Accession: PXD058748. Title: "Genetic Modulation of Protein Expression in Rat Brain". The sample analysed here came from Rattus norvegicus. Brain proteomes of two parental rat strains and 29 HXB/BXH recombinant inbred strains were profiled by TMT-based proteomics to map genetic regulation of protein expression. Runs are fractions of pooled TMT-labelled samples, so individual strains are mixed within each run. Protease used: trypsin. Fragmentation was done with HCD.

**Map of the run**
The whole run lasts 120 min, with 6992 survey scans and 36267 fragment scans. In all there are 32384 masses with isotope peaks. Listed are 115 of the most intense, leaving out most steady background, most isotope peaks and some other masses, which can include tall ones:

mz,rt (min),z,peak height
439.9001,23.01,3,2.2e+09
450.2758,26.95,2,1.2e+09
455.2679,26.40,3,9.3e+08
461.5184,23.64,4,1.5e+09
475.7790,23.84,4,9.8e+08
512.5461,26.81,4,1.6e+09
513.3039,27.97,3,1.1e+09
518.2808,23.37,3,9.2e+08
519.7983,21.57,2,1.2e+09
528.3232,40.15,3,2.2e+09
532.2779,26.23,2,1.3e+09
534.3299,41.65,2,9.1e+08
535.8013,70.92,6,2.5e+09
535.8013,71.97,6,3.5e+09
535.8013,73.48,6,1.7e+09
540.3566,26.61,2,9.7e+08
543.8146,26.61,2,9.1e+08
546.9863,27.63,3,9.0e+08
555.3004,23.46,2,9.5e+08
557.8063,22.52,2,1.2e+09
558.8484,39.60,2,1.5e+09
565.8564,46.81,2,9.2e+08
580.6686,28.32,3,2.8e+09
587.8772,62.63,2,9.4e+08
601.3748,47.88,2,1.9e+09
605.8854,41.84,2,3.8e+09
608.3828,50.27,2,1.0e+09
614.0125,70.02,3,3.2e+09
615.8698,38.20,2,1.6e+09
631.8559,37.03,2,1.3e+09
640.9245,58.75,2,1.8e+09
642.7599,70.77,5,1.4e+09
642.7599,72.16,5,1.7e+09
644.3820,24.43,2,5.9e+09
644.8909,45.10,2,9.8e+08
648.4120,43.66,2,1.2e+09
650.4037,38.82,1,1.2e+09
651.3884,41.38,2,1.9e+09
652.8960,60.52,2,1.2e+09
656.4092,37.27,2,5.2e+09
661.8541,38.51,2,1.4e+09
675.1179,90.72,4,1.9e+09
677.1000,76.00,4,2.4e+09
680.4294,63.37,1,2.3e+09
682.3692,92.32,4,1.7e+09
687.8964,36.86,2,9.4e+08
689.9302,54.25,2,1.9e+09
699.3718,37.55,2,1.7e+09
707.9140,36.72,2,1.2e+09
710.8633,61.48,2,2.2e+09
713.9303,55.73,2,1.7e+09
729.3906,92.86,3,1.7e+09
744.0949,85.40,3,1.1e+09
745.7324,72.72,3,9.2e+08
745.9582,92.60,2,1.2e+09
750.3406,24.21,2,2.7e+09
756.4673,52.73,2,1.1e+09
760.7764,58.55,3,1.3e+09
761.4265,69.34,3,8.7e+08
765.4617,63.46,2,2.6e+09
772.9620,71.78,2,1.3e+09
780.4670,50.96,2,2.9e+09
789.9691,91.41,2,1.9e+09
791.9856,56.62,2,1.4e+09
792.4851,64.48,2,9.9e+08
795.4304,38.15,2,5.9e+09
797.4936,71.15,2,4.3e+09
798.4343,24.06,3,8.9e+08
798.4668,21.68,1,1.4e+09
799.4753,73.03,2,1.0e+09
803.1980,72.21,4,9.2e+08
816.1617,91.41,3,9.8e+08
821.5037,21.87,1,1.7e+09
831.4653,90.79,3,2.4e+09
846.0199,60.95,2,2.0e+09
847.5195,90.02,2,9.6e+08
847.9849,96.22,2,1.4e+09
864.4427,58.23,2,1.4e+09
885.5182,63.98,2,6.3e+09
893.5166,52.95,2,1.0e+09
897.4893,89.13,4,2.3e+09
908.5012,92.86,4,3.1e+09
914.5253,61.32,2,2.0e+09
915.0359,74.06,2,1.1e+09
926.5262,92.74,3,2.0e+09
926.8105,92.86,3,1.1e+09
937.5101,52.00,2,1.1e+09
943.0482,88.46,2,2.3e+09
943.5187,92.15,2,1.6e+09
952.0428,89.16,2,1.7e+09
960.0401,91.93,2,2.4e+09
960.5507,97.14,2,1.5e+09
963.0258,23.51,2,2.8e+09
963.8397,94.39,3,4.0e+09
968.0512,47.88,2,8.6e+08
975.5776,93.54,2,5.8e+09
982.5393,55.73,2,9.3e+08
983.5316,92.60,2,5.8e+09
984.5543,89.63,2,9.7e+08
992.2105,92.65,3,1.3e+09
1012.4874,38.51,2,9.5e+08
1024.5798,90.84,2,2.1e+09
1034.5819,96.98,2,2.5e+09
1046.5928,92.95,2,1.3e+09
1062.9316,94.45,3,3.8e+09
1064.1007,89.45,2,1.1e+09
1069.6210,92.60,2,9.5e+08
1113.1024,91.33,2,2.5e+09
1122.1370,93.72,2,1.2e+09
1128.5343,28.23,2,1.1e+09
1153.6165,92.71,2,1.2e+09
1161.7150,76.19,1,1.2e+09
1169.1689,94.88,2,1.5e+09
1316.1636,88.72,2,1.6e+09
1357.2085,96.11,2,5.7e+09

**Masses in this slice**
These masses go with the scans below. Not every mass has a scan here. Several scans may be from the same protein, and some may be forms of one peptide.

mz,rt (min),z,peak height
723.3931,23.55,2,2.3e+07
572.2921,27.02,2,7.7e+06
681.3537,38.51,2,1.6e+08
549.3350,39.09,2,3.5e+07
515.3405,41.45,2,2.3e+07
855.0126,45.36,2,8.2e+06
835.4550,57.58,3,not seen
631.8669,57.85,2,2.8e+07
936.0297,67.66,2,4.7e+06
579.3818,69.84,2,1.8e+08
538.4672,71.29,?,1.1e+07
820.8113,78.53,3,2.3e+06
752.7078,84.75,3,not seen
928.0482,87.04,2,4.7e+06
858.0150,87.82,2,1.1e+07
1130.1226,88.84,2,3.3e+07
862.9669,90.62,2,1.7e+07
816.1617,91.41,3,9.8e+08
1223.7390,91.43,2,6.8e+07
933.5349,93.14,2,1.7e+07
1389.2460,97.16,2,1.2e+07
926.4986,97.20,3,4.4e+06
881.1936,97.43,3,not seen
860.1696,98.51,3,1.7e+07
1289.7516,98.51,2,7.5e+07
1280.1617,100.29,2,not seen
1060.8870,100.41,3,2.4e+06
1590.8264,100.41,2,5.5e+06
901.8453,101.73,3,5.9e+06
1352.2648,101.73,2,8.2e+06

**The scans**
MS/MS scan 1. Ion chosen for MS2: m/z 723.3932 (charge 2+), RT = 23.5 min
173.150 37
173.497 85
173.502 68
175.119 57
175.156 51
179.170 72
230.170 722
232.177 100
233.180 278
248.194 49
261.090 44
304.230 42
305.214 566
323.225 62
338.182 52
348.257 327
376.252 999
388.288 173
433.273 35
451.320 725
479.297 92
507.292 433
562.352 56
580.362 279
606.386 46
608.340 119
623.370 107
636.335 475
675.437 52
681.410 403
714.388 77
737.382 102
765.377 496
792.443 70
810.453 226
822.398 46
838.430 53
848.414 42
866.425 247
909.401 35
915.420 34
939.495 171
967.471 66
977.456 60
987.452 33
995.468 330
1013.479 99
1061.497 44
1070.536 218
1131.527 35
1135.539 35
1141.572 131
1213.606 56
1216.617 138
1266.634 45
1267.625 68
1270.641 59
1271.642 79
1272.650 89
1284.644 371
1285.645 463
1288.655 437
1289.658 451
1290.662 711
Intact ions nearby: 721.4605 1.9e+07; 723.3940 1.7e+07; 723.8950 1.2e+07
Peptide call: (tmtpro)-AMEETEK(tmtpro)
Confidence: 99%
Could also be: n/a
From: CACN subunit beta associated regulatory protein (Cbarp, F1MAS1)
Assignments:
mz,ion
376.25,b1
451.32,y1
305.21,whole tag
765.38,b4
636.34,b3
507.29,b2
681.41,y3
995.47,b6
348.26,a1
580.36,y2
866.43,b5
810.45,y4
1070.54,y6
939.50,y5
608.34,a3
737.38,a4
479.30,a2
714.39,prec-H2O^2
792.44,y4-H2O
967.47,a6
977.46,b6-H2O
562.35,y2-H2O
838.43,a5
261.09,internal ME
848.41,b5-H2O

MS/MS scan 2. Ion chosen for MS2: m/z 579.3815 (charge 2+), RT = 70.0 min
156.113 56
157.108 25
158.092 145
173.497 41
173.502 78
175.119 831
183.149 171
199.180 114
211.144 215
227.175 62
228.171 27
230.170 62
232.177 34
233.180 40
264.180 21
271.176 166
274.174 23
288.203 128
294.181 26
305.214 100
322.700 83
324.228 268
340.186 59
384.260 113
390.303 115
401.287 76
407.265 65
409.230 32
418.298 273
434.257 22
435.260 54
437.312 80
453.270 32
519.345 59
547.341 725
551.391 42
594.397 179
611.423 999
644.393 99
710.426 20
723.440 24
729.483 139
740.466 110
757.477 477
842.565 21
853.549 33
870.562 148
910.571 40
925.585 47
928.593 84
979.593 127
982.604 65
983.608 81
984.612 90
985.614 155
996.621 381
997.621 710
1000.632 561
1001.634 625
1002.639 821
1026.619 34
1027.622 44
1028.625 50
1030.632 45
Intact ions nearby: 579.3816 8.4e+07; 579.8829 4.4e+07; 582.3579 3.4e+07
Peptide call: (tmtpro)-LEPIILR
Confidence: 85%
Could also be: (tmtpro)-LEPLILR [5%]; (tmtpro)-LEPLLLR [5%]
The I/L forms fit the peaks equally well.
From: Neuronal cell adhesion molecule (Nrcam, P97686)
Assignments (top candidate):
mz,ion
611.42,y5
175.12,y1
547.34,b2
757.48,b4
418.30,b1
324.23,internal PII
211.14,internal PI
594.40,y5-NH3
183.15,internal PI-CO
271.18,y2-NH3
870.56,b5
158.09,y1-NH3
729.48,a4
288.20,y2
390.30,a1
199.18,internal II-CO
384.26,y3-NH3
740.47,y6
305.21,whole tag
644.39,b3
437.31,internal PIIL
401.29,y3
227.18,internal II
519.35,a2
340.19,internal EPI
453.27,internal EPII
157.11,y1-H2O
723.44,y6-NH3
842.57,a5

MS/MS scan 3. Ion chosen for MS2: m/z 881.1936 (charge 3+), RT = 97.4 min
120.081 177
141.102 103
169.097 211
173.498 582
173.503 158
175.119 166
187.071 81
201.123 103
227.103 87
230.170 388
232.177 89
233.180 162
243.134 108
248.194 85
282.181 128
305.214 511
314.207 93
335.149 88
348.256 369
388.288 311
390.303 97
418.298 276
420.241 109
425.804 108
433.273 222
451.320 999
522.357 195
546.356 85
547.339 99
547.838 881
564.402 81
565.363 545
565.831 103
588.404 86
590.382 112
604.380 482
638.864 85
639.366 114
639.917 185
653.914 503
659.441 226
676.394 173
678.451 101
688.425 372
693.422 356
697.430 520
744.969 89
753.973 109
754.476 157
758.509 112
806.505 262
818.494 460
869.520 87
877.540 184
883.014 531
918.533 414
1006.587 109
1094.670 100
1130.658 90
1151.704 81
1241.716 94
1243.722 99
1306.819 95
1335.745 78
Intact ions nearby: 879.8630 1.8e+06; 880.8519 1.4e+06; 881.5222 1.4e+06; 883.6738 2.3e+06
Peptide call: (tmtpro)-LK(tmtpro)EDLVSLEEALQNK(tmtpro)
Confidence: 99%
Could also be: n/a
From: RB1-inducible coiled-coil protein 1 (Rb1cc1, D3ZHK4)
Assignments:
mz,ion
451.32,y1
547.84,b4^2
565.36,y2
883.01,b10^2
697.43,b7^2
305.21,whole tag
653.91,b6^2
604.38,b5^2
818.49,b9^2
918.53,b11^2
688.43,b7-H2O^2
693.42,y3
418.30,b1
806.51,y4
877.54,y5
676.39,y3-NH3
754.48,b8^2+i
1006.59,y6
753.97,b8^2
425.80,b2^2
243.13,internal LE
201.12,internal SL
1094.67,b4
390.30,a1
1306.82,b6
744.97,b8-H2O^2
1335.75,y9

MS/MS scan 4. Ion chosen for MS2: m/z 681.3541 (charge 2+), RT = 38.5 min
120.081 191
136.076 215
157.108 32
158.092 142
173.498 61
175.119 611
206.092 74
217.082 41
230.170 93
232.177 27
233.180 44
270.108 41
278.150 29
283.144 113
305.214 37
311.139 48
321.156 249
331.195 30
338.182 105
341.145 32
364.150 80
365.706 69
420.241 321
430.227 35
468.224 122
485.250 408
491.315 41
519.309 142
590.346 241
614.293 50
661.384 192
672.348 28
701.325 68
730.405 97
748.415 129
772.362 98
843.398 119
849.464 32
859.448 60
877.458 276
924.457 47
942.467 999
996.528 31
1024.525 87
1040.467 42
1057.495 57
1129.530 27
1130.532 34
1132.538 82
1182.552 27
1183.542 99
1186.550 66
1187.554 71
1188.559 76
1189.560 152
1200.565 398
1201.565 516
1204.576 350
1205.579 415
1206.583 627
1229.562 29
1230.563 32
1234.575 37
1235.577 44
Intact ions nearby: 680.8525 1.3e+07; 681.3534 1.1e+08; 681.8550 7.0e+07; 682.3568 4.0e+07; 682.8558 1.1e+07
Peptide call: (tmtpro)-DVAASEFYR
Confidence: 99%
Could also be: n/a
From: Alpha-enolase (Eno1, P04764) (or a close relative)
Assignments:
mz,ion
942.47,y8
175.12,y1
485.25,y3
420.24,b1
877.46,b6
321.16,y2-NH3
590.35,b3
136.08,Y immonium
661.38,b4
120.08,F immonium
519.31,b2
158.09,y1-NH3
748.42,b5
468.22,y3-NH3
843.40,y7
283.14,internal FY-CO
338.18,y2
772.36,y6
730.41,b5-H2O
1024.53,b7
364.15,internal SEF
701.33,y5
859.45,b6-H2O
614.29,y4
311.14,internal FY
924.46,y8-H2O
217.08,internal SE
491.32,a2
305.21,whole tag
157.11,y1-H2O
849.46,a6
996.53,a7
672.35,prec-H2O^2

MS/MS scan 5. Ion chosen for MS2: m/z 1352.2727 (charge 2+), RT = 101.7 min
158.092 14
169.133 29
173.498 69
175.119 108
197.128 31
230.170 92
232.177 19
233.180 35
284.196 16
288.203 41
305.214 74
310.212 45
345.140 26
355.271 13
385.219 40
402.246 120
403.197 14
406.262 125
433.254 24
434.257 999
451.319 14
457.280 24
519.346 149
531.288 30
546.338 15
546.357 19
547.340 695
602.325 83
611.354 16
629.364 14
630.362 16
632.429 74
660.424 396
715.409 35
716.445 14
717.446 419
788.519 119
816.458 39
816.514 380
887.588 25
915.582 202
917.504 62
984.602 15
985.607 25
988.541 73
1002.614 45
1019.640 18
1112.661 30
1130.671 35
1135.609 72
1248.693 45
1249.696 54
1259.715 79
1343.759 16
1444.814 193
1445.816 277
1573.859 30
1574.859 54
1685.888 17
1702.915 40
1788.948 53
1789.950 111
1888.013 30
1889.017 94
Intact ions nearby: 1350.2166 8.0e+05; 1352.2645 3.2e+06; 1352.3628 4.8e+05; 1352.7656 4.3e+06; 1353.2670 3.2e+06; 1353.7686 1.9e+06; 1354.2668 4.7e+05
Peptide call: (tmtpro)-EIIGVVSQEPVLFATTIAENIR
Confidence: 90%
Could also be: n/a
From: ATP-dependent translocase ABCB1 (Abcb1, P43245)
Assignments:
mz,ion
434.26,b1
547.34,b2
717.45,b4
660.42,b3
816.51,b5
1445.82,y13+i
915.58,b6
1444.81,y13
519.35,a2
406.26,a1
402.25,y3
788.52,a5
1789.95,y16+i
175.12,y1
602.33,y5
1259.72,b9
632.43,a3
305.21,whole tag
988.54,y9
1135.61,y10
917.50,y8
1249.70,y11+i
1574.86,y14+i
1788.95,y16
1002.61,b7
1248.69,y11
310.21,internal PVL
288.20,y2
385.22,y3-NH3
816.46,y7
1130.67,b8
715.41,y6
197.13,internal PV
531.29,y4
1573.86,y14
1888.01,y17
1112.66,b8-H2O
169.13,internal PV-CO
345.14,internal SQE
887.59,a6
457.28,internal PVLF
1343.76,prec-NH3^2
284.20,internal IIG
984.60,b7-H2O
629.36,internal PVLFAT
158.09,y1-NH3

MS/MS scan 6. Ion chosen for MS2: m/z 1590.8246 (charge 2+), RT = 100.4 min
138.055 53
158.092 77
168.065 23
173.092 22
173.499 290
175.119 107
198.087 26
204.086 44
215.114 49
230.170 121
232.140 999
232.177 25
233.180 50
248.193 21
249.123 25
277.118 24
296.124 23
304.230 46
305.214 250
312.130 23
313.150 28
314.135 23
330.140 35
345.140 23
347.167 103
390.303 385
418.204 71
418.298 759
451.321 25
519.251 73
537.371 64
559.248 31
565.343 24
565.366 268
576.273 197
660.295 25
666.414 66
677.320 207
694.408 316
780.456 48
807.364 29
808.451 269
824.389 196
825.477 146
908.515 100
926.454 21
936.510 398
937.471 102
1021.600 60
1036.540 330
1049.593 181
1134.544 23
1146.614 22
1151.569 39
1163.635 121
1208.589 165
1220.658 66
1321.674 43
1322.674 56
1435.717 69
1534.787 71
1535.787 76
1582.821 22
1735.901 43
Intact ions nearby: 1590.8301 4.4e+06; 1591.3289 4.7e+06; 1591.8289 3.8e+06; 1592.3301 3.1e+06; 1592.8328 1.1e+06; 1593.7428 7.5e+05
Peptide call: (tmtpro)-LFENQLNGPESIVNIGDVLFTGTADGR
Confidence: 99%
Could also be: n/a
From: Adipocyte plasma membrane-associated protein (Apmap, Q7TP48)
Assignments:
mz,ion
232.14,y2
418.30,b1
936.51,b5
390.30,a1
1036.54,y10
694.41,b3
808.45,b4
565.37,b2
305.21,whole tag
677.32,y7
576.27,y6
824.39,y8
1049.59,b6
1208.59,y12
1163.64,b7
175.12,y1
347.17,y3
937.47,y9
908.52,a5
158.09,y1-NH3
1535.79,y15+i
519.25,y5
418.20,y4
1534.79,y15
1435.72,y14
1220.66,b8
666.41,a3
537.37,a2
1021.60,a6
1322.67,y13+i
215.11,y2-NH3
780.46,a4
1321.67,y13
1151.57,y11
330.14,y3-NH3
559.25,y6-NH3
807.36,y8-NH3
249.12,internal FT
660.30,y7-NH3
277.12,internal FE
296.12,internal PES-H2O
314.14,internal PES
345.14,internal GTAD
1134.54,y11-NH3
173.09,internal TA
1146.61,b7-NH3

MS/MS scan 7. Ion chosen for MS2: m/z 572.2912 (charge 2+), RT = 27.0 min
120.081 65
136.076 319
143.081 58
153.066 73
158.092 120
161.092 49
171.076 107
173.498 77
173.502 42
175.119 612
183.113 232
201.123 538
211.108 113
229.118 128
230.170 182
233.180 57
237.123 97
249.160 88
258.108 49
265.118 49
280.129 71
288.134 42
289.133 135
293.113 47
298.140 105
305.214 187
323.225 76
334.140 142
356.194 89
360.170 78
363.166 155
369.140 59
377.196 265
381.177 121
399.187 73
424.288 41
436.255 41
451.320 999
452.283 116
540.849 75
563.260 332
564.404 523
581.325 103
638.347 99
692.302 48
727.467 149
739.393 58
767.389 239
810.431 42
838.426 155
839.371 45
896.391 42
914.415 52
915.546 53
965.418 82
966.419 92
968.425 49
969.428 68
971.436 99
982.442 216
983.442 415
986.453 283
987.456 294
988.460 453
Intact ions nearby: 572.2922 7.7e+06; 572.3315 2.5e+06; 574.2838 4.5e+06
Peptide call: (tmtpro)-FEGEAMR
Confidence: 99%
Could also be: n/a
From: Spermidine/spermine N1-acetyltransferase family member 2 (Sat2, A0A0G2K1J8)
Assignments:
mz,ion
175.12,y1
563.26,y5
377.20,y3
767.39,b4
305.21,whole tag
838.43,b5
289.13,y2-NH3
158.09,y1-NH3
452.28,b1
581.33,b2
638.35,b3
360.17,y3-NH3
120.08,F immonium
739.39,a4
258.11,internal GEA
692.30,y6
810.43,a5
424.29,a1

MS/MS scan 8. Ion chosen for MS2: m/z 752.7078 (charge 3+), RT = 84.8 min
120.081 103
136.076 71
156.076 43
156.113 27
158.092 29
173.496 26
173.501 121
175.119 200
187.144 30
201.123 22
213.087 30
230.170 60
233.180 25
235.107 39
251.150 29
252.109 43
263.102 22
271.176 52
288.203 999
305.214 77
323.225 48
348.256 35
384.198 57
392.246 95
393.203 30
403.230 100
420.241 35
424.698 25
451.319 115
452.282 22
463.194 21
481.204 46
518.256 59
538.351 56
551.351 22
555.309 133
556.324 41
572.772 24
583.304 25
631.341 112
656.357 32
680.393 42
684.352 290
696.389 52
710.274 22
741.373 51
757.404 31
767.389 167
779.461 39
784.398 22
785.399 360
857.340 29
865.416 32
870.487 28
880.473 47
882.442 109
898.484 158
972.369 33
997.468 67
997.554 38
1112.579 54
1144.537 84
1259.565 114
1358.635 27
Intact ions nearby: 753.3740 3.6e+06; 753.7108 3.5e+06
Peptide call: (tmtpro)-SYETLVDFDNHLDDIR
Confidence: 99%
Could also be: n/a
From: ER membrane protein complex subunit 8 (Emc8, Q5FVL2)
Assignments:
mz,ion
288.20,y2
785.40,b4
684.35,b3
175.12,y1
767.39,b4-H2O
898.48,b5
555.31,b2
1259.57,y10
631.34,y5
882.44,y7
120.08,F immonium
403.23,y3
392.25,b1
1144.54,y9
305.21,whole tag
136.08,Y immonium
997.47,y8
518.26,y4
1112.58,b7
271.18,y2-NH3
880.47,b5-H2O
481.20,internal HLDD
252.11,internal NH
235.11,internal DF-CO
997.55,b6
865.42,y7-NH3
656.36,a3
757.40,a4
251.15,internal HL
158.09,y1-NH3
870.49,a5
1358.64,y11
572.77,y9^2
263.10,internal DF

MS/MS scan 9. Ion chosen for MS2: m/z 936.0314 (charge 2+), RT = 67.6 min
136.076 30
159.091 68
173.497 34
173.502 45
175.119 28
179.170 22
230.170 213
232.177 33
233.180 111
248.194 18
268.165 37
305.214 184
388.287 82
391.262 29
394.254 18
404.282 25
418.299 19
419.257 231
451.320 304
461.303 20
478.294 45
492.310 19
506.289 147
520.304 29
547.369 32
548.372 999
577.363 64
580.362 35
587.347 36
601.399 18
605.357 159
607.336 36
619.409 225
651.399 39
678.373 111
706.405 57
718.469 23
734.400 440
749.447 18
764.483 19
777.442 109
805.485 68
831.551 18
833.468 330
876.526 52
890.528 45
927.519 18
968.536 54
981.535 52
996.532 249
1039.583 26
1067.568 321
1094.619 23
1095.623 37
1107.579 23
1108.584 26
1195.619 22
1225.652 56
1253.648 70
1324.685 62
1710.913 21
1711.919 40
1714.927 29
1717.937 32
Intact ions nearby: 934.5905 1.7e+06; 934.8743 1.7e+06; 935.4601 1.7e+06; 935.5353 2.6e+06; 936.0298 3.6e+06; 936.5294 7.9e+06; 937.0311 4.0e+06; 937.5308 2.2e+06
Peptide call: (tmtpro)-NTSAVLGC(cam)LAEK(tmtpro)
Confidence: 99%
Could also be: n/a
From: Ring finger and SPRY domain containing 1 (Rspry1, A0A0G2K1G4)
Assignments:
mz,ion
451.32,y1
419.26,b1
305.21,whole tag
678.37,b4
777.44,b5
981.54,y6
890.53,b6
651.40,y3
607.34,b3
580.36,y2
391.26,a1
520.30,b2
1108.58,b8+i
1094.62,y7
1107.58,b8
492.31,a2
764.48,y4
749.45,a5
927.52,prec-NH3^2

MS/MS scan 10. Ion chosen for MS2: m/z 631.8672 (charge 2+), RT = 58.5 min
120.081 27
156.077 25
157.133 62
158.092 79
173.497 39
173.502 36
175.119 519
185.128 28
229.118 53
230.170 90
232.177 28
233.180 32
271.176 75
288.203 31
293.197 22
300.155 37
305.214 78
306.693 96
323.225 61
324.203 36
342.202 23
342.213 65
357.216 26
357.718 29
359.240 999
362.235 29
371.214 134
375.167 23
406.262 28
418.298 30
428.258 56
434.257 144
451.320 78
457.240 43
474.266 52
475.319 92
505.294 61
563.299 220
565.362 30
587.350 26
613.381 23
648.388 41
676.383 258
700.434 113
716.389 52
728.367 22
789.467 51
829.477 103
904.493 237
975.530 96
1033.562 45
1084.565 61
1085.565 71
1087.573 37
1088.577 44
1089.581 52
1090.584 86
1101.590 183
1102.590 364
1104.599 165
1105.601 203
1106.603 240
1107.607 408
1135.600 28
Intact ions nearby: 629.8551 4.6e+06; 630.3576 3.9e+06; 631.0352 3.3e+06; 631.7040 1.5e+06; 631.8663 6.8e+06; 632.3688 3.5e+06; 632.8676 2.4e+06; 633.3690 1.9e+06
Peptide call: (tmtpro)-EEIIDAIR
Confidence: 50%
Could also be: (tmtpro)-EELIDAIR [50%]
The I/L forms fit the peaks equally well.
From: Ena/VASP-like protein (Evl, O08719)
Assignments (top candidate):
mz,ion
359.24,y3
175.12,y1
676.38,b3
904.49,b5
563.30,b2
434.26,b1
700.43,y6
829.48,y7
975.53,b6
158.09,y1-NH3
305.21,whole tag
271.18,y2-NH3
342.21,y3-NH3
157.13,internal AI-CO
229.12,internal ID
474.27,y4
789.47,b4
457.24,y4-NH3
648.39,a3
300.16,internal IDA
288.20,y2
406.26,a1
185.13,internal AI
587.35,y5
342.20,internal IID

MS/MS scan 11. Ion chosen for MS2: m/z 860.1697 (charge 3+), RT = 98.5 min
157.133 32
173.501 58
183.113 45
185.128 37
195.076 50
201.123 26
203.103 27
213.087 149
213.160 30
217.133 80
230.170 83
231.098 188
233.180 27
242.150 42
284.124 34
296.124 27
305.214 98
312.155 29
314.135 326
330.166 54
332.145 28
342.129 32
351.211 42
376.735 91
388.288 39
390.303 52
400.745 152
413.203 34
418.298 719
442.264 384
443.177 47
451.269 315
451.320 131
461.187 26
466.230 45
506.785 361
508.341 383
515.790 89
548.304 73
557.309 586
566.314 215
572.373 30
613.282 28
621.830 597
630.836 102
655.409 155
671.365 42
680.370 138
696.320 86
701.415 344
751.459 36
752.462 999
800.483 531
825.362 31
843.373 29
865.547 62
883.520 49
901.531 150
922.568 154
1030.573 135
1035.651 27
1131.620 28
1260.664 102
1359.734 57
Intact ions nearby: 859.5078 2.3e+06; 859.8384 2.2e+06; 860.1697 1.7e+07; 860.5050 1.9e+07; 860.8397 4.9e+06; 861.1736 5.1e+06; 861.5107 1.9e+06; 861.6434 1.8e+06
Peptide call: (tmtpro)-LPGEVTETEVIALGLPFGK(tmtpro)
Confidence: 99%
Could also be: n/a
From: Polypyrimidine tract-binding protein 2 (Ptbp2, Q66H20)
Assignments:
mz,ion
752.46,y4
418.30,b1
800.48,b5
508.34,y2
701.42,b4
314.14,internal TET-H2O
231.10,internal TE
655.41,y3
922.57,y6
901.53,b6
213.09,internal TE-H2O
1030.57,b7
451.32,y1
1260.66,b9
305.21,whole tag
376.74,y4^2
865.55,y5
1359.73,b10
330.17,internal EVT
390.30,a1
883.52,b6-H2O
183.11,internal VT-H2O
242.15,internal ALG
185.13,internal IA
284.12,internal PGE
157.13,internal IA-CO
572.37,b3
213.16,internal VI
312.16,internal EVT-H2O
613.28,internal PGEVTE
332.15,internal TET
1131.62,b8
1035.65,y7
203.10,internal TE-CO
201.12,internal VT
461.19,internal TETE

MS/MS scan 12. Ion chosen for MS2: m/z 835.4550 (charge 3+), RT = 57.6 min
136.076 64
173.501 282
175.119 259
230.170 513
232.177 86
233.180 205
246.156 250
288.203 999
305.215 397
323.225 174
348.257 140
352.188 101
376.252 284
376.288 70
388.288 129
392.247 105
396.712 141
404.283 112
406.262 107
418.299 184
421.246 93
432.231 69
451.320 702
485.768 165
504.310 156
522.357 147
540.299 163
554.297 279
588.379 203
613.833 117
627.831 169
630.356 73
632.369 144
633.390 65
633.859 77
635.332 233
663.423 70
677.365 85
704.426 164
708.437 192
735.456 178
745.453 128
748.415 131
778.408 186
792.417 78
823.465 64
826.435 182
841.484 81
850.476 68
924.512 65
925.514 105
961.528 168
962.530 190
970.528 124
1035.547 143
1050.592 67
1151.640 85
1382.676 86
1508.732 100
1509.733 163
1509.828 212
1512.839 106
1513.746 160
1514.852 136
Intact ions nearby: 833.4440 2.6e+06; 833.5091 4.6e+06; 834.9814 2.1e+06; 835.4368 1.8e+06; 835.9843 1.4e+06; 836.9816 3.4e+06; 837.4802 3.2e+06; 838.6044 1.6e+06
Peptide call: (tmtpro)-TLNAHEHFVTSLDFHK(tmtpro)
Confidence: 99%
Could also be: n/a
From: Platelet-activating factor acetylhydrolase IB subunit alpha (Pafah1b1, P63004)
Assignments:
mz,ion
451.32,y1
305.22,whole tag
554.30,b7^2
588.38,y2
627.83,b8^2
485.77,b6^2
704.43,b4
970.53,b6
406.26,b1
421.25,b5^2
1151.64,y7
677.37,b9^2
841.48,b5
850.48,y4
1050.59,y6
633.39,b3

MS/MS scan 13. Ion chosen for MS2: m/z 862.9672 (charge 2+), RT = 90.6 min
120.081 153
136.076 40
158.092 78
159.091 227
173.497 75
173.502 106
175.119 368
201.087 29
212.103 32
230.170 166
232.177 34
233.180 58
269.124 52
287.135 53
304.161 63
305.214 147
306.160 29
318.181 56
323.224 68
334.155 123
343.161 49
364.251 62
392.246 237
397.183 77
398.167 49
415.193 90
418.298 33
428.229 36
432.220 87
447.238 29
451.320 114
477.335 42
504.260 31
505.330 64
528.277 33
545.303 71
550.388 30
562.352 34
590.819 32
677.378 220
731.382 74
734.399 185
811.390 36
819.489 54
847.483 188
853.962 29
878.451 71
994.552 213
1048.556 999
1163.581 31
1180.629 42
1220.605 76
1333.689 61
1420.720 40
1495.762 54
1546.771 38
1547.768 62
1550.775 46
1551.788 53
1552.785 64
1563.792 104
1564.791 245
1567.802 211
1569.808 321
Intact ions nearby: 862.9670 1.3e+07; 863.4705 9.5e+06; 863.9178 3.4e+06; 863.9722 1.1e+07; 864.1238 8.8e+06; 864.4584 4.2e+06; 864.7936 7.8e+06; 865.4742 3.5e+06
Peptide call: (tmtpro)-SLGDGIFWIQER
Confidence: 99%
Could also be: n/a
From: Acyl-coenzyme A thioesterase MBLAC2 (Mblac2, D4A249)
Assignments:
mz,ion
1048.56,y8
175.12,y1
392.25,b1
159.09,W immonium
677.38,b4
994.55,b7
847.48,b6
734.40,b5
120.08,F immonium
305.21,whole tag
334.16,internal FW
415.19,y3-NH3
432.22,y3
158.09,y1-NH3
1220.61,y10
731.38,y5
878.45,y6
545.30,y4
505.33,b2
304.16,y2
364.25,a1
1333.69,y11
318.18,internal GIF
819.49,a6
287.14,y2-NH3
343.16,internal LGDG
477.34,a2
1180.63,b8
428.23,internal WIQ
562.35,b3
528.28,y4-NH3
1163.58,y9
504.26,internal GIFW
447.24,internal IFW
853.96,prec-H2O^2
306.16,internal FW-CO

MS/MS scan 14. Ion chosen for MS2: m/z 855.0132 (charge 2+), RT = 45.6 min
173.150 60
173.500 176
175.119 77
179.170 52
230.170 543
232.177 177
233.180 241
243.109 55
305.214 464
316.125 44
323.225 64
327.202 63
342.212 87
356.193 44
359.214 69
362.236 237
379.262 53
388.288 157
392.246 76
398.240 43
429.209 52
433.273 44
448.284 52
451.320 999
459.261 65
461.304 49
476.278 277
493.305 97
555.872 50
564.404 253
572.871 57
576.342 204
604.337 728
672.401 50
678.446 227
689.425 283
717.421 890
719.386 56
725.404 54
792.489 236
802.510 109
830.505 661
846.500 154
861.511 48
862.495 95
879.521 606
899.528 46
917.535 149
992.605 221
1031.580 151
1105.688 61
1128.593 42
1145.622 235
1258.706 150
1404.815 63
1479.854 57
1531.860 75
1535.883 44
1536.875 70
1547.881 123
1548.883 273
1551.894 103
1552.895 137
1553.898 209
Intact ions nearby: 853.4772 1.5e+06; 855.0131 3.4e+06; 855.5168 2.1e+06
Peptide call: (tmtpro)-GNQLISNNIK(tmtpro)
Confidence: 99%
Could also be: n/a
From: Chloride channel protein (Clcn6, A6IU39)
Assignments:
mz,ion
451.32,y1
717.42,b4
604.34,b3
830.51,b5
879.52,y5
305.21,whole tag
689.43,a4
476.28,b2
564.40,y2
362.24,b1
792.49,y4
1145.62,b8
678.45,y3
992.61,y6
576.34,a3
846.50,prec-NH3^2
1031.58,b7
1258.71,b9
917.54,b6
802.51,a5
862.50,y5-NH3
1105.69,y7
243.11,internal NQ
448.28,a2
429.21,internal ISNN
861.51,y5-H2O
899.53,b6-H2O
356.19,internal NQL
316.13,internal SNN
1128.59,b8-NH3

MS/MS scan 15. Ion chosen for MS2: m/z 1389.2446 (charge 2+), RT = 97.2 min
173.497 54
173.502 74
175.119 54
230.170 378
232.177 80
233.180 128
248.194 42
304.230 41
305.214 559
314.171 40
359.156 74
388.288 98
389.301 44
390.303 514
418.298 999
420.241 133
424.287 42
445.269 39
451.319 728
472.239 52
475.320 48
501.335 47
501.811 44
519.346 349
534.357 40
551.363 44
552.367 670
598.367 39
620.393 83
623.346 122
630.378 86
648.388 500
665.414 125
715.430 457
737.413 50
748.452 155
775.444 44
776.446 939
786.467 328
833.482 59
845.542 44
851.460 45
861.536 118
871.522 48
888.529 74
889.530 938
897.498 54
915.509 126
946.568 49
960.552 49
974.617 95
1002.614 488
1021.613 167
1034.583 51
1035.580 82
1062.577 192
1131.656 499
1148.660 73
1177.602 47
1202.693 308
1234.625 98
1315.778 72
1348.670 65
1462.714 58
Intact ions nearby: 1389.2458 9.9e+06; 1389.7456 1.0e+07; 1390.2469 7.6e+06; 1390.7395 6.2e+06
Peptide call: (tmtpro)-ITEQLIEAINNGDFEAYTK(tmtpro)
Confidence: 99%
Could also be: n/a
From: Calcium/calmodulin-dependent protein kinase type II subunit gamma (Camk2g, P11730)
Assignments:
mz,ion
418.30,b1
776.45,b4
889.53,b5
451.32,y1
552.37,y2
305.21,whole tag
390.30,a1
648.39,b3
1131.66,b7
1002.61,b6
715.43,y3
519.35,b2
786.47,y4
1202.69,b8
1062.58,y6
748.45,a4
915.51,y5
861.54,a5
1234.63,y8
974.62,a6
630.38,b3-H2O
620.39,a3
359.16,internal TEQ
1315.78,b9
1348.67,y9
1462.71,y10
897.50,y5-H2O
472.24,internal TEQL
871.52,b5-H2O
1177.60,y7
501.34,b2-H2O
314.17,internal IEA
534.36,y2-H2O

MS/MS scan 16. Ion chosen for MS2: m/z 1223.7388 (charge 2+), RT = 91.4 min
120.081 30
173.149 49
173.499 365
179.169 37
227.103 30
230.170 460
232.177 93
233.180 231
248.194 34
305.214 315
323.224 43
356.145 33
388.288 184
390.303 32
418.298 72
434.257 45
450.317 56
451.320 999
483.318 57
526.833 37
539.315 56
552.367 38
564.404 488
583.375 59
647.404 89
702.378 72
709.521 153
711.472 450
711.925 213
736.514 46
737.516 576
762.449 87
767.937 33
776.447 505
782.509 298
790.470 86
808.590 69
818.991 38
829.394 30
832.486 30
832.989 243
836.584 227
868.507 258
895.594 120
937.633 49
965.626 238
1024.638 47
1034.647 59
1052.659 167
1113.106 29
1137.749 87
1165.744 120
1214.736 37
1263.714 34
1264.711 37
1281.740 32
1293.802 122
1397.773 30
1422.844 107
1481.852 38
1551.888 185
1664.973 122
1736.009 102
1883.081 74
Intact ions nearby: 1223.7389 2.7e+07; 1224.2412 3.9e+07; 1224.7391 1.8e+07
Peptide call: (tmtpro)-K(tmtpro)VESLQEEIAFLK(tmtpro)
Confidence: 99%
Could also be: n/a
From: Vimentin (Vim, P31000)
Assignments:
mz,ion
451.32,y1
737.52,b1
776.45,b8^2
564.40,y2
711.47,y3
305.21,whole tag
782.51,y4
868.51,b10^2
832.99,b9^2
965.63,b3
836.58,b2
711.93,b7^2
1551.89,b8
1052.66,b4
709.52,a1
1664.97,b9
1293.80,b6
895.59,y5
1165.74,b5
1422.84,b7
1736.01,b10
647.40,b6^2
1137.75,a5
1883.08,b11
808.59,a2
1034.65,b4-H2O
937.63,a3
1024.64,y6
1481.85,y10
1214.74,prec-H2O^2
1264.71,y8-NH3
767.94,b8-NH3^2
1281.74,y8
120.08,F immonium

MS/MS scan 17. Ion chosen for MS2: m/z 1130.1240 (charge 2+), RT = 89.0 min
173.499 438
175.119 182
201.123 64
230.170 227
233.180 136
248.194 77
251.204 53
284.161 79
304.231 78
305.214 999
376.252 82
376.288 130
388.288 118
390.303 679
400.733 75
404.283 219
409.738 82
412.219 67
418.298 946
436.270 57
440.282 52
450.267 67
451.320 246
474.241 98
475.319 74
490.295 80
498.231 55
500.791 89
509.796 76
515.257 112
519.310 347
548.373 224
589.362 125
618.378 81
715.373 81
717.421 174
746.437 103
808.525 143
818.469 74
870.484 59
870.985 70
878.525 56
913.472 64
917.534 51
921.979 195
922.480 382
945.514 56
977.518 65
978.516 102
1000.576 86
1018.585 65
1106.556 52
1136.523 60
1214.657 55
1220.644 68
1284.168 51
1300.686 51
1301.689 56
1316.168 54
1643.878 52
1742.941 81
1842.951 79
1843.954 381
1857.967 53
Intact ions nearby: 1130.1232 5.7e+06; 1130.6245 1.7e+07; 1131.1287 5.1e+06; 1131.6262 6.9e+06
Peptide call: (tmtpro)-IPPVNTNLENLYLQGNR
Confidence: 90%
Could also be: n/a
From: Fibromodulin (Fmod, P50609)
Assignments:
mz,ion
305.21,whole tag
418.30,b1
390.30,a1
175.12,y1
474.24,y4
412.22,internal PVNT
977.52,y8
1106.56,y9

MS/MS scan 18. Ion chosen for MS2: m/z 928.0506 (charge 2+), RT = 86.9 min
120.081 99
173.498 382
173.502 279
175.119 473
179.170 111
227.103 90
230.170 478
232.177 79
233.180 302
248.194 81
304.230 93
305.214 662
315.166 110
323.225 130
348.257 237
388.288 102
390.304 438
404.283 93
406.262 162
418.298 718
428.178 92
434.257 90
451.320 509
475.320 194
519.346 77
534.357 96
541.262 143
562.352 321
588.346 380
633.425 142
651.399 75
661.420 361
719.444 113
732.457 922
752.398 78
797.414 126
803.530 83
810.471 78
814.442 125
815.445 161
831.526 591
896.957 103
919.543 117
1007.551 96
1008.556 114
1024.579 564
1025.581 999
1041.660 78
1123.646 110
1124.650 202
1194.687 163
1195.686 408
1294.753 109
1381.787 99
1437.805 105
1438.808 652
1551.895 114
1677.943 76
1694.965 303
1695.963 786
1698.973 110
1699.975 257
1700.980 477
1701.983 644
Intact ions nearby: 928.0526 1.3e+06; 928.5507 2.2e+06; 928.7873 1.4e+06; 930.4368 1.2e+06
Peptide call: (tmtpro)-LGSVAVPLPESNIVR
Confidence: 99%
Could also be: n/a
From: Galanin peptides (Gal, P10683)
Assignments:
mz,ion
732.46,b5
418.30,b1
305.21,whole tag
831.53,b6
1024.58,y9
175.12,y1
390.30,a1
588.35,y5
661.42,b4
562.35,b3
475.32,b2
1194.69,y11
541.26,internal PESNI
633.43,a4
797.41,y7-NH3
814.44,y7
919.54,prec-NH3^2
1008.56,y9-NH3+i
315.17,internal SNI
1123.65,y10
1437.81,y14
1007.55,y9-NH3
534.36,a3
428.18,internal PESN
803.53,a6
1041.66,b8

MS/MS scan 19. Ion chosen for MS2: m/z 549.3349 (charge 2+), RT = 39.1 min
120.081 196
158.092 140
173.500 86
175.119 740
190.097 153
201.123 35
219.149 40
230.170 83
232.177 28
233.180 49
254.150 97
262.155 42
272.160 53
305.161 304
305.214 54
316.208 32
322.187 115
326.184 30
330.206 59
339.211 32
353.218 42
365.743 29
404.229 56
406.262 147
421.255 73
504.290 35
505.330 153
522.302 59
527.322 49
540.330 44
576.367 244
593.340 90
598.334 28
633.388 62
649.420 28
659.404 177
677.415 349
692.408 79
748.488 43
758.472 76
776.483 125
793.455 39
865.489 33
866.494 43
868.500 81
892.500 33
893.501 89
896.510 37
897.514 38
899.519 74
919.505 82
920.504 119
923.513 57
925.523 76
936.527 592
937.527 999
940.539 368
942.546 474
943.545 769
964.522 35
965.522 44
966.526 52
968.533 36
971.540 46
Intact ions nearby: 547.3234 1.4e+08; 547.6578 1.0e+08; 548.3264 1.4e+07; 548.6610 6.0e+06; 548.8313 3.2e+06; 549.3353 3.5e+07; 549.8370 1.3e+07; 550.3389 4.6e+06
Peptide call: (tmtpro)-TVASLFR
Confidence: 60%
Could also be: none of these [40%]
From: Testis-expressed protein 44 (Tex44, Q5U2Y8), if the peptide is right
Assignments:
mz,ion
175.12,y1
305.16,y2-NH3
576.37,b3
120.08,F immonium
505.33,b2
406.26,b1
158.09,y1-NH3
776.48,b5
322.19,y2
254.15,internal ASL-H2O
593.34,y5
692.41,y6
758.47,b5-H2O
522.30,y4
305.21,whole tag
272.16,internal ASL
540.33,prec-H2O^2
748.49,a5
504.29,y4-H2O

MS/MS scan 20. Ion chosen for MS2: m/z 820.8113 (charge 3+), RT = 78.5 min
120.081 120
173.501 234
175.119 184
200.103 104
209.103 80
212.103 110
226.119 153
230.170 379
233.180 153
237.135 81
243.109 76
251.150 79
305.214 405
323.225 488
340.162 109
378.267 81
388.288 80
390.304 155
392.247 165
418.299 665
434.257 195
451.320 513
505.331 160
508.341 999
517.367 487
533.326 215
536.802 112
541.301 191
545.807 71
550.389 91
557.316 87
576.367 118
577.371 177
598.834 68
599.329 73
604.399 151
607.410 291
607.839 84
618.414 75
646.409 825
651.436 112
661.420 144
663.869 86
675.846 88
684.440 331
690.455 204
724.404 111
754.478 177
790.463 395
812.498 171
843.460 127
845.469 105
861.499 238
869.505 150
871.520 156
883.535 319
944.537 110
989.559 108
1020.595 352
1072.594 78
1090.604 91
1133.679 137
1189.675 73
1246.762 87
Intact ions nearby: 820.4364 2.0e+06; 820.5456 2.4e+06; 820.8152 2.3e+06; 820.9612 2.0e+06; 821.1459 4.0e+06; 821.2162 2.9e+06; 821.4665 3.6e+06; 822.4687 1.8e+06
Peptide call: (tmtpro)-LVEPQNQTLLHAQPIVSIR
Confidence: 99%
Could also be: n/a
From: Amyloid beta precursor protein binding family B member 1 (Apbb1, P46933)
Assignments:
mz,ion
646.41,b3
418.30,b1
517.37,b2
305.21,whole tag
1020.60,y9
684.44,y6
883.54,y8
175.12,y1
812.50,y7
871.52,b5
390.30,a1
1133.68,y10
340.16,internal PQN
1246.76,y11
618.41,a3

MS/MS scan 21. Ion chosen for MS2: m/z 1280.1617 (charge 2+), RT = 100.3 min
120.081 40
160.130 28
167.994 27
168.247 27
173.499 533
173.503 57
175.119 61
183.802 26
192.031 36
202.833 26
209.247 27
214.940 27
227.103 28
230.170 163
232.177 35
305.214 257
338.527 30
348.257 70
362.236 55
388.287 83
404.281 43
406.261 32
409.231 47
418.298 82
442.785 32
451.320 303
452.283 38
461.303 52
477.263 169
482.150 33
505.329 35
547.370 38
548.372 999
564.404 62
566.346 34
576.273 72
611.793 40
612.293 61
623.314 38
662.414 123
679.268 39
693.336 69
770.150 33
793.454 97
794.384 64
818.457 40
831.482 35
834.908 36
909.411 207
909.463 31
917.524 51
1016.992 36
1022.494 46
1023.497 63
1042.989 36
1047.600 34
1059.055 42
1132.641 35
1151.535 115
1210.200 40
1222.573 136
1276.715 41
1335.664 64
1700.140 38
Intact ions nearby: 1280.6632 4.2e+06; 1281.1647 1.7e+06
Peptide call: (tmtpro)-GDSETDLEALFNAVMNPK(tmtpro)
Confidence: 99%
Could also be: n/a
From: Transcriptional coactivator YAP1 (Yap1, Q2EJA0)
Assignments:
mz,ion
548.37,y2
451.32,y1
305.21,whole tag
909.41,b6
477.26,b2
1222.57,b9
662.41,y3
1151.54,b8
793.45,y4
693.34,b4
794.38,b5
1335.66,b10
362.24,b1
1022.49,b7
120.08,F immonium

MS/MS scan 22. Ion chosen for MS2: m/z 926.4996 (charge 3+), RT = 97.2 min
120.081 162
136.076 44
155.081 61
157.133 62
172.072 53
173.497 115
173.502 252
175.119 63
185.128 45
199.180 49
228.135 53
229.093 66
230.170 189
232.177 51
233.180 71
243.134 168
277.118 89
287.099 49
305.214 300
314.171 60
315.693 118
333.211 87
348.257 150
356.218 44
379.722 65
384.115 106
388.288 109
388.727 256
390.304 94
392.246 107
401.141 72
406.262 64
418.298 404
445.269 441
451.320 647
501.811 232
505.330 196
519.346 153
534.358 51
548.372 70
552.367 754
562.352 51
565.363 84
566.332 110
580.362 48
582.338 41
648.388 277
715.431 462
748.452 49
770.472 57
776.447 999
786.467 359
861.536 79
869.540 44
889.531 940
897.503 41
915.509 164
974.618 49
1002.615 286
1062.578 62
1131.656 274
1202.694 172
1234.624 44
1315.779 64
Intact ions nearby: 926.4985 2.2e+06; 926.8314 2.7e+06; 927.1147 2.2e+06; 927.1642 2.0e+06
Same neutral mass as scan 15, at another charge and at about the same time. The peaks in common include scan 15's b9, y1, y2, y3, y4, y5, y6 and y8.
Peptide call: (tmtpro)-ITEQLIEAINNGDFEAYTK(tmtpro)
Confidence: 99%
Could also be: n/a
From: Calcium/calmodulin-dependent protein kinase type II subunit gamma (Camk2g, P11730)
Assignments:
mz,ion
776.45,b4
889.53,b5
552.37,y2
451.32,y1
715.43,y3
418.30,b1
786.47,y4
305.21,whole tag
1002.62,b6
648.39,b3
1131.66,b7
1202.69,b8
243.13,internal IE
915.51,y5
120.08,F immonium
519.35,b2
390.30,a1
277.12,internal FE
861.54,a5
401.14,internal NNGD
229.09,internal NN
1315.78,b9
1062.58,y6
157.13,internal AI-CO
314.17,internal IEA
172.07,internal NG
228.14,internal IN
534.36,y2-H2O
748.45,a4
974.62,a6
287.10,internal NGD
185.13,internal AI
1234.62,y8
356.22,internal LIE
136.08,Y immonium
897.50,y5-H2O

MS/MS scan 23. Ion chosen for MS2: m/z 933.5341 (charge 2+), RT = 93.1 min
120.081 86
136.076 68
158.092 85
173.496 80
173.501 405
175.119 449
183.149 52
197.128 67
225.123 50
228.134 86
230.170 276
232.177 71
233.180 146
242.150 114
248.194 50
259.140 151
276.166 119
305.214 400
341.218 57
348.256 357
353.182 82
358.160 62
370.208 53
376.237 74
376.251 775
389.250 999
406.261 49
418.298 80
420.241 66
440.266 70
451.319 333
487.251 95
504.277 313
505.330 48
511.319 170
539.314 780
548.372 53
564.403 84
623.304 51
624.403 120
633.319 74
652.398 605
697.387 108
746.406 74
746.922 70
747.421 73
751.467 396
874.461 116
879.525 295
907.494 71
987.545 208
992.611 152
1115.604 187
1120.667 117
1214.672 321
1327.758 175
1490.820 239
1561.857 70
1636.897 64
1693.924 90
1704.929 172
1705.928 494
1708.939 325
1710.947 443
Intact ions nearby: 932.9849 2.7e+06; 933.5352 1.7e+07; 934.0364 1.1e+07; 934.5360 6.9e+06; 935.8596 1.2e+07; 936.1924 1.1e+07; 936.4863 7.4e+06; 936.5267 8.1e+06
Peptide call: (tmtpro)-AYIVQLQIEDLTR
Confidence: 99%
Could also be: n/a
From: Splicing factor 1 (Sf1, F1LM37)
Assignments:
mz,ion
389.25,y3
539.31,b2
376.25,b1
652.40,b3
175.12,y1
305.21,whole tag
751.47,b4
348.26,a1
1214.67,y10
504.28,y4
879.53,b5
1490.82,y12
987.55,y8
1115.60,y9
1327.76,y11
511.32,a2
992.61,b6
259.14,y2-NH3
624.40,a3
276.17,y2
1120.67,b7
874.46,y7
242.15,internal QL
487.25,y4-NH3
228.13,internal VQ
158.09,y1-NH3
746.41,y6
633.32,y5
136.08,Y immonium
358.16,internal IED
341.22,internal IVQ
370.21,internal QLQ

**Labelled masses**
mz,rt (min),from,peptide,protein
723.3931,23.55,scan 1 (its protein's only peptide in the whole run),(tmtpro)-AMEETEK(tmtpro),Cbarp (rests on one peptide)
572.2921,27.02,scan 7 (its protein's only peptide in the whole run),(tmtpro)-FEGEAMR,Sat2 (rests on one peptide)
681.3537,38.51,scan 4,(tmtpro)-DVAASEFYR,Eno1 (or a close relative)
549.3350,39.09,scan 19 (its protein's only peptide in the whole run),(tmtpro)-TVASLFR (uncertain),"Tex44, if the peptide is right (rests on one peptide)"
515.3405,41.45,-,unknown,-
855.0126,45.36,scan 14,(tmtpro)-GNQLISNNIK(tmtpro),Clcn6
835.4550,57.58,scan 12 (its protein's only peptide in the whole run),(tmtpro)-TLNAHEHFVTSLDFHK(tmtpro),Pafah1b1 (rests on one peptide)
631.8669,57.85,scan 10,(tmtpro)-EEIIDAIR (I or L uncertain),Evl
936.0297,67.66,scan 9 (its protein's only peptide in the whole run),(tmtpro)-NTSAVLGC(cam)LAEK(tmtpro),Rspry1 (rests on one peptide)
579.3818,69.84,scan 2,(tmtpro)-LEPIILR,Nrcam
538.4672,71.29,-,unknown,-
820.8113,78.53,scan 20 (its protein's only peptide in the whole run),(tmtpro)-LVEPQNQTLLHAQPIVSIR,Apbb1 (rests on one peptide)
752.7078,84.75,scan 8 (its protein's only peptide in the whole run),(tmtpro)-SYETLVDFDNHLDDIR,Emc8 (rests on one peptide)
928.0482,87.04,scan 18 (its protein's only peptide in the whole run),(tmtpro)-LGSVAVPLPESNIVR,Gal (rests on one peptide)
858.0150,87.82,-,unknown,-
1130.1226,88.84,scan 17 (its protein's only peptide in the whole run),(tmtpro)-IPPVNTNLENLYLQGNR,Fmod (rests on one peptide)
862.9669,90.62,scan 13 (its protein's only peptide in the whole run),(tmtpro)-SLGDGIFWIQER,Mblac2 (rests on one peptide)
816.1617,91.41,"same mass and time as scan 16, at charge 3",(tmtpro)-K(tmtpro)VESLQEEIAFLK(tmtpro),Vim
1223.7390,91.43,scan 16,(tmtpro)-K(tmtpro)VESLQEEIAFLK(tmtpro),Vim
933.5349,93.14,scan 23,(tmtpro)-AYIVQLQIEDLTR,Sf1
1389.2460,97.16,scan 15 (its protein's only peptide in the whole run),(tmtpro)-ITEQLIEAINNGDFEAYTK(tmtpro),Camk2g (rests on one peptide)
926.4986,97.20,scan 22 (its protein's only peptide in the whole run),(tmtpro)-ITEQLIEAINNGDFEAYTK(tmtpro),Camk2g (rests on one peptide)
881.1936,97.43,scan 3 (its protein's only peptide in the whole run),(tmtpro)-LK(tmtpro)EDLVSLEEALQNK(tmtpro),Rb1cc1 (rests on one peptide)
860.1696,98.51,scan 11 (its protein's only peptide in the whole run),(tmtpro)-LPGEVTETEVIALGLPFGK(tmtpro),Ptbp2 (rests on one peptide)
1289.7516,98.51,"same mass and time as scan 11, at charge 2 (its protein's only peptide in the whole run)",(tmtpro)-LPGEVTETEVIALGLPFGK(tmtpro),Ptbp2 (rests on one peptide)
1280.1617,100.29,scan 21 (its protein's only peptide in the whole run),(tmtpro)-GDSETDLEALFNAVMNPK(tmtpro),Yap1 (rests on one peptide)
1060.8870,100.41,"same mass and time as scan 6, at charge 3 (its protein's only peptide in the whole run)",(tmtpro)-LFENQLNGPESIVNIGDVLFTGTADGR,Apmap (rests on one peptide)
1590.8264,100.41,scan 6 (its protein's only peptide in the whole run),(tmtpro)-LFENQLNGPESIVNIGDVLFTGTADGR,Apmap (rests on one peptide)
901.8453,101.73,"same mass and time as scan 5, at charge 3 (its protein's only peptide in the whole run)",(tmtpro)-EIIGVVSQEPVLFATTIAENIR,Abcb1 (rests on one peptide)
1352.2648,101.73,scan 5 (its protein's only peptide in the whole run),(tmtpro)-EIIGVVSQEPVLFATTIAENIR,Abcb1 (rests on one peptide)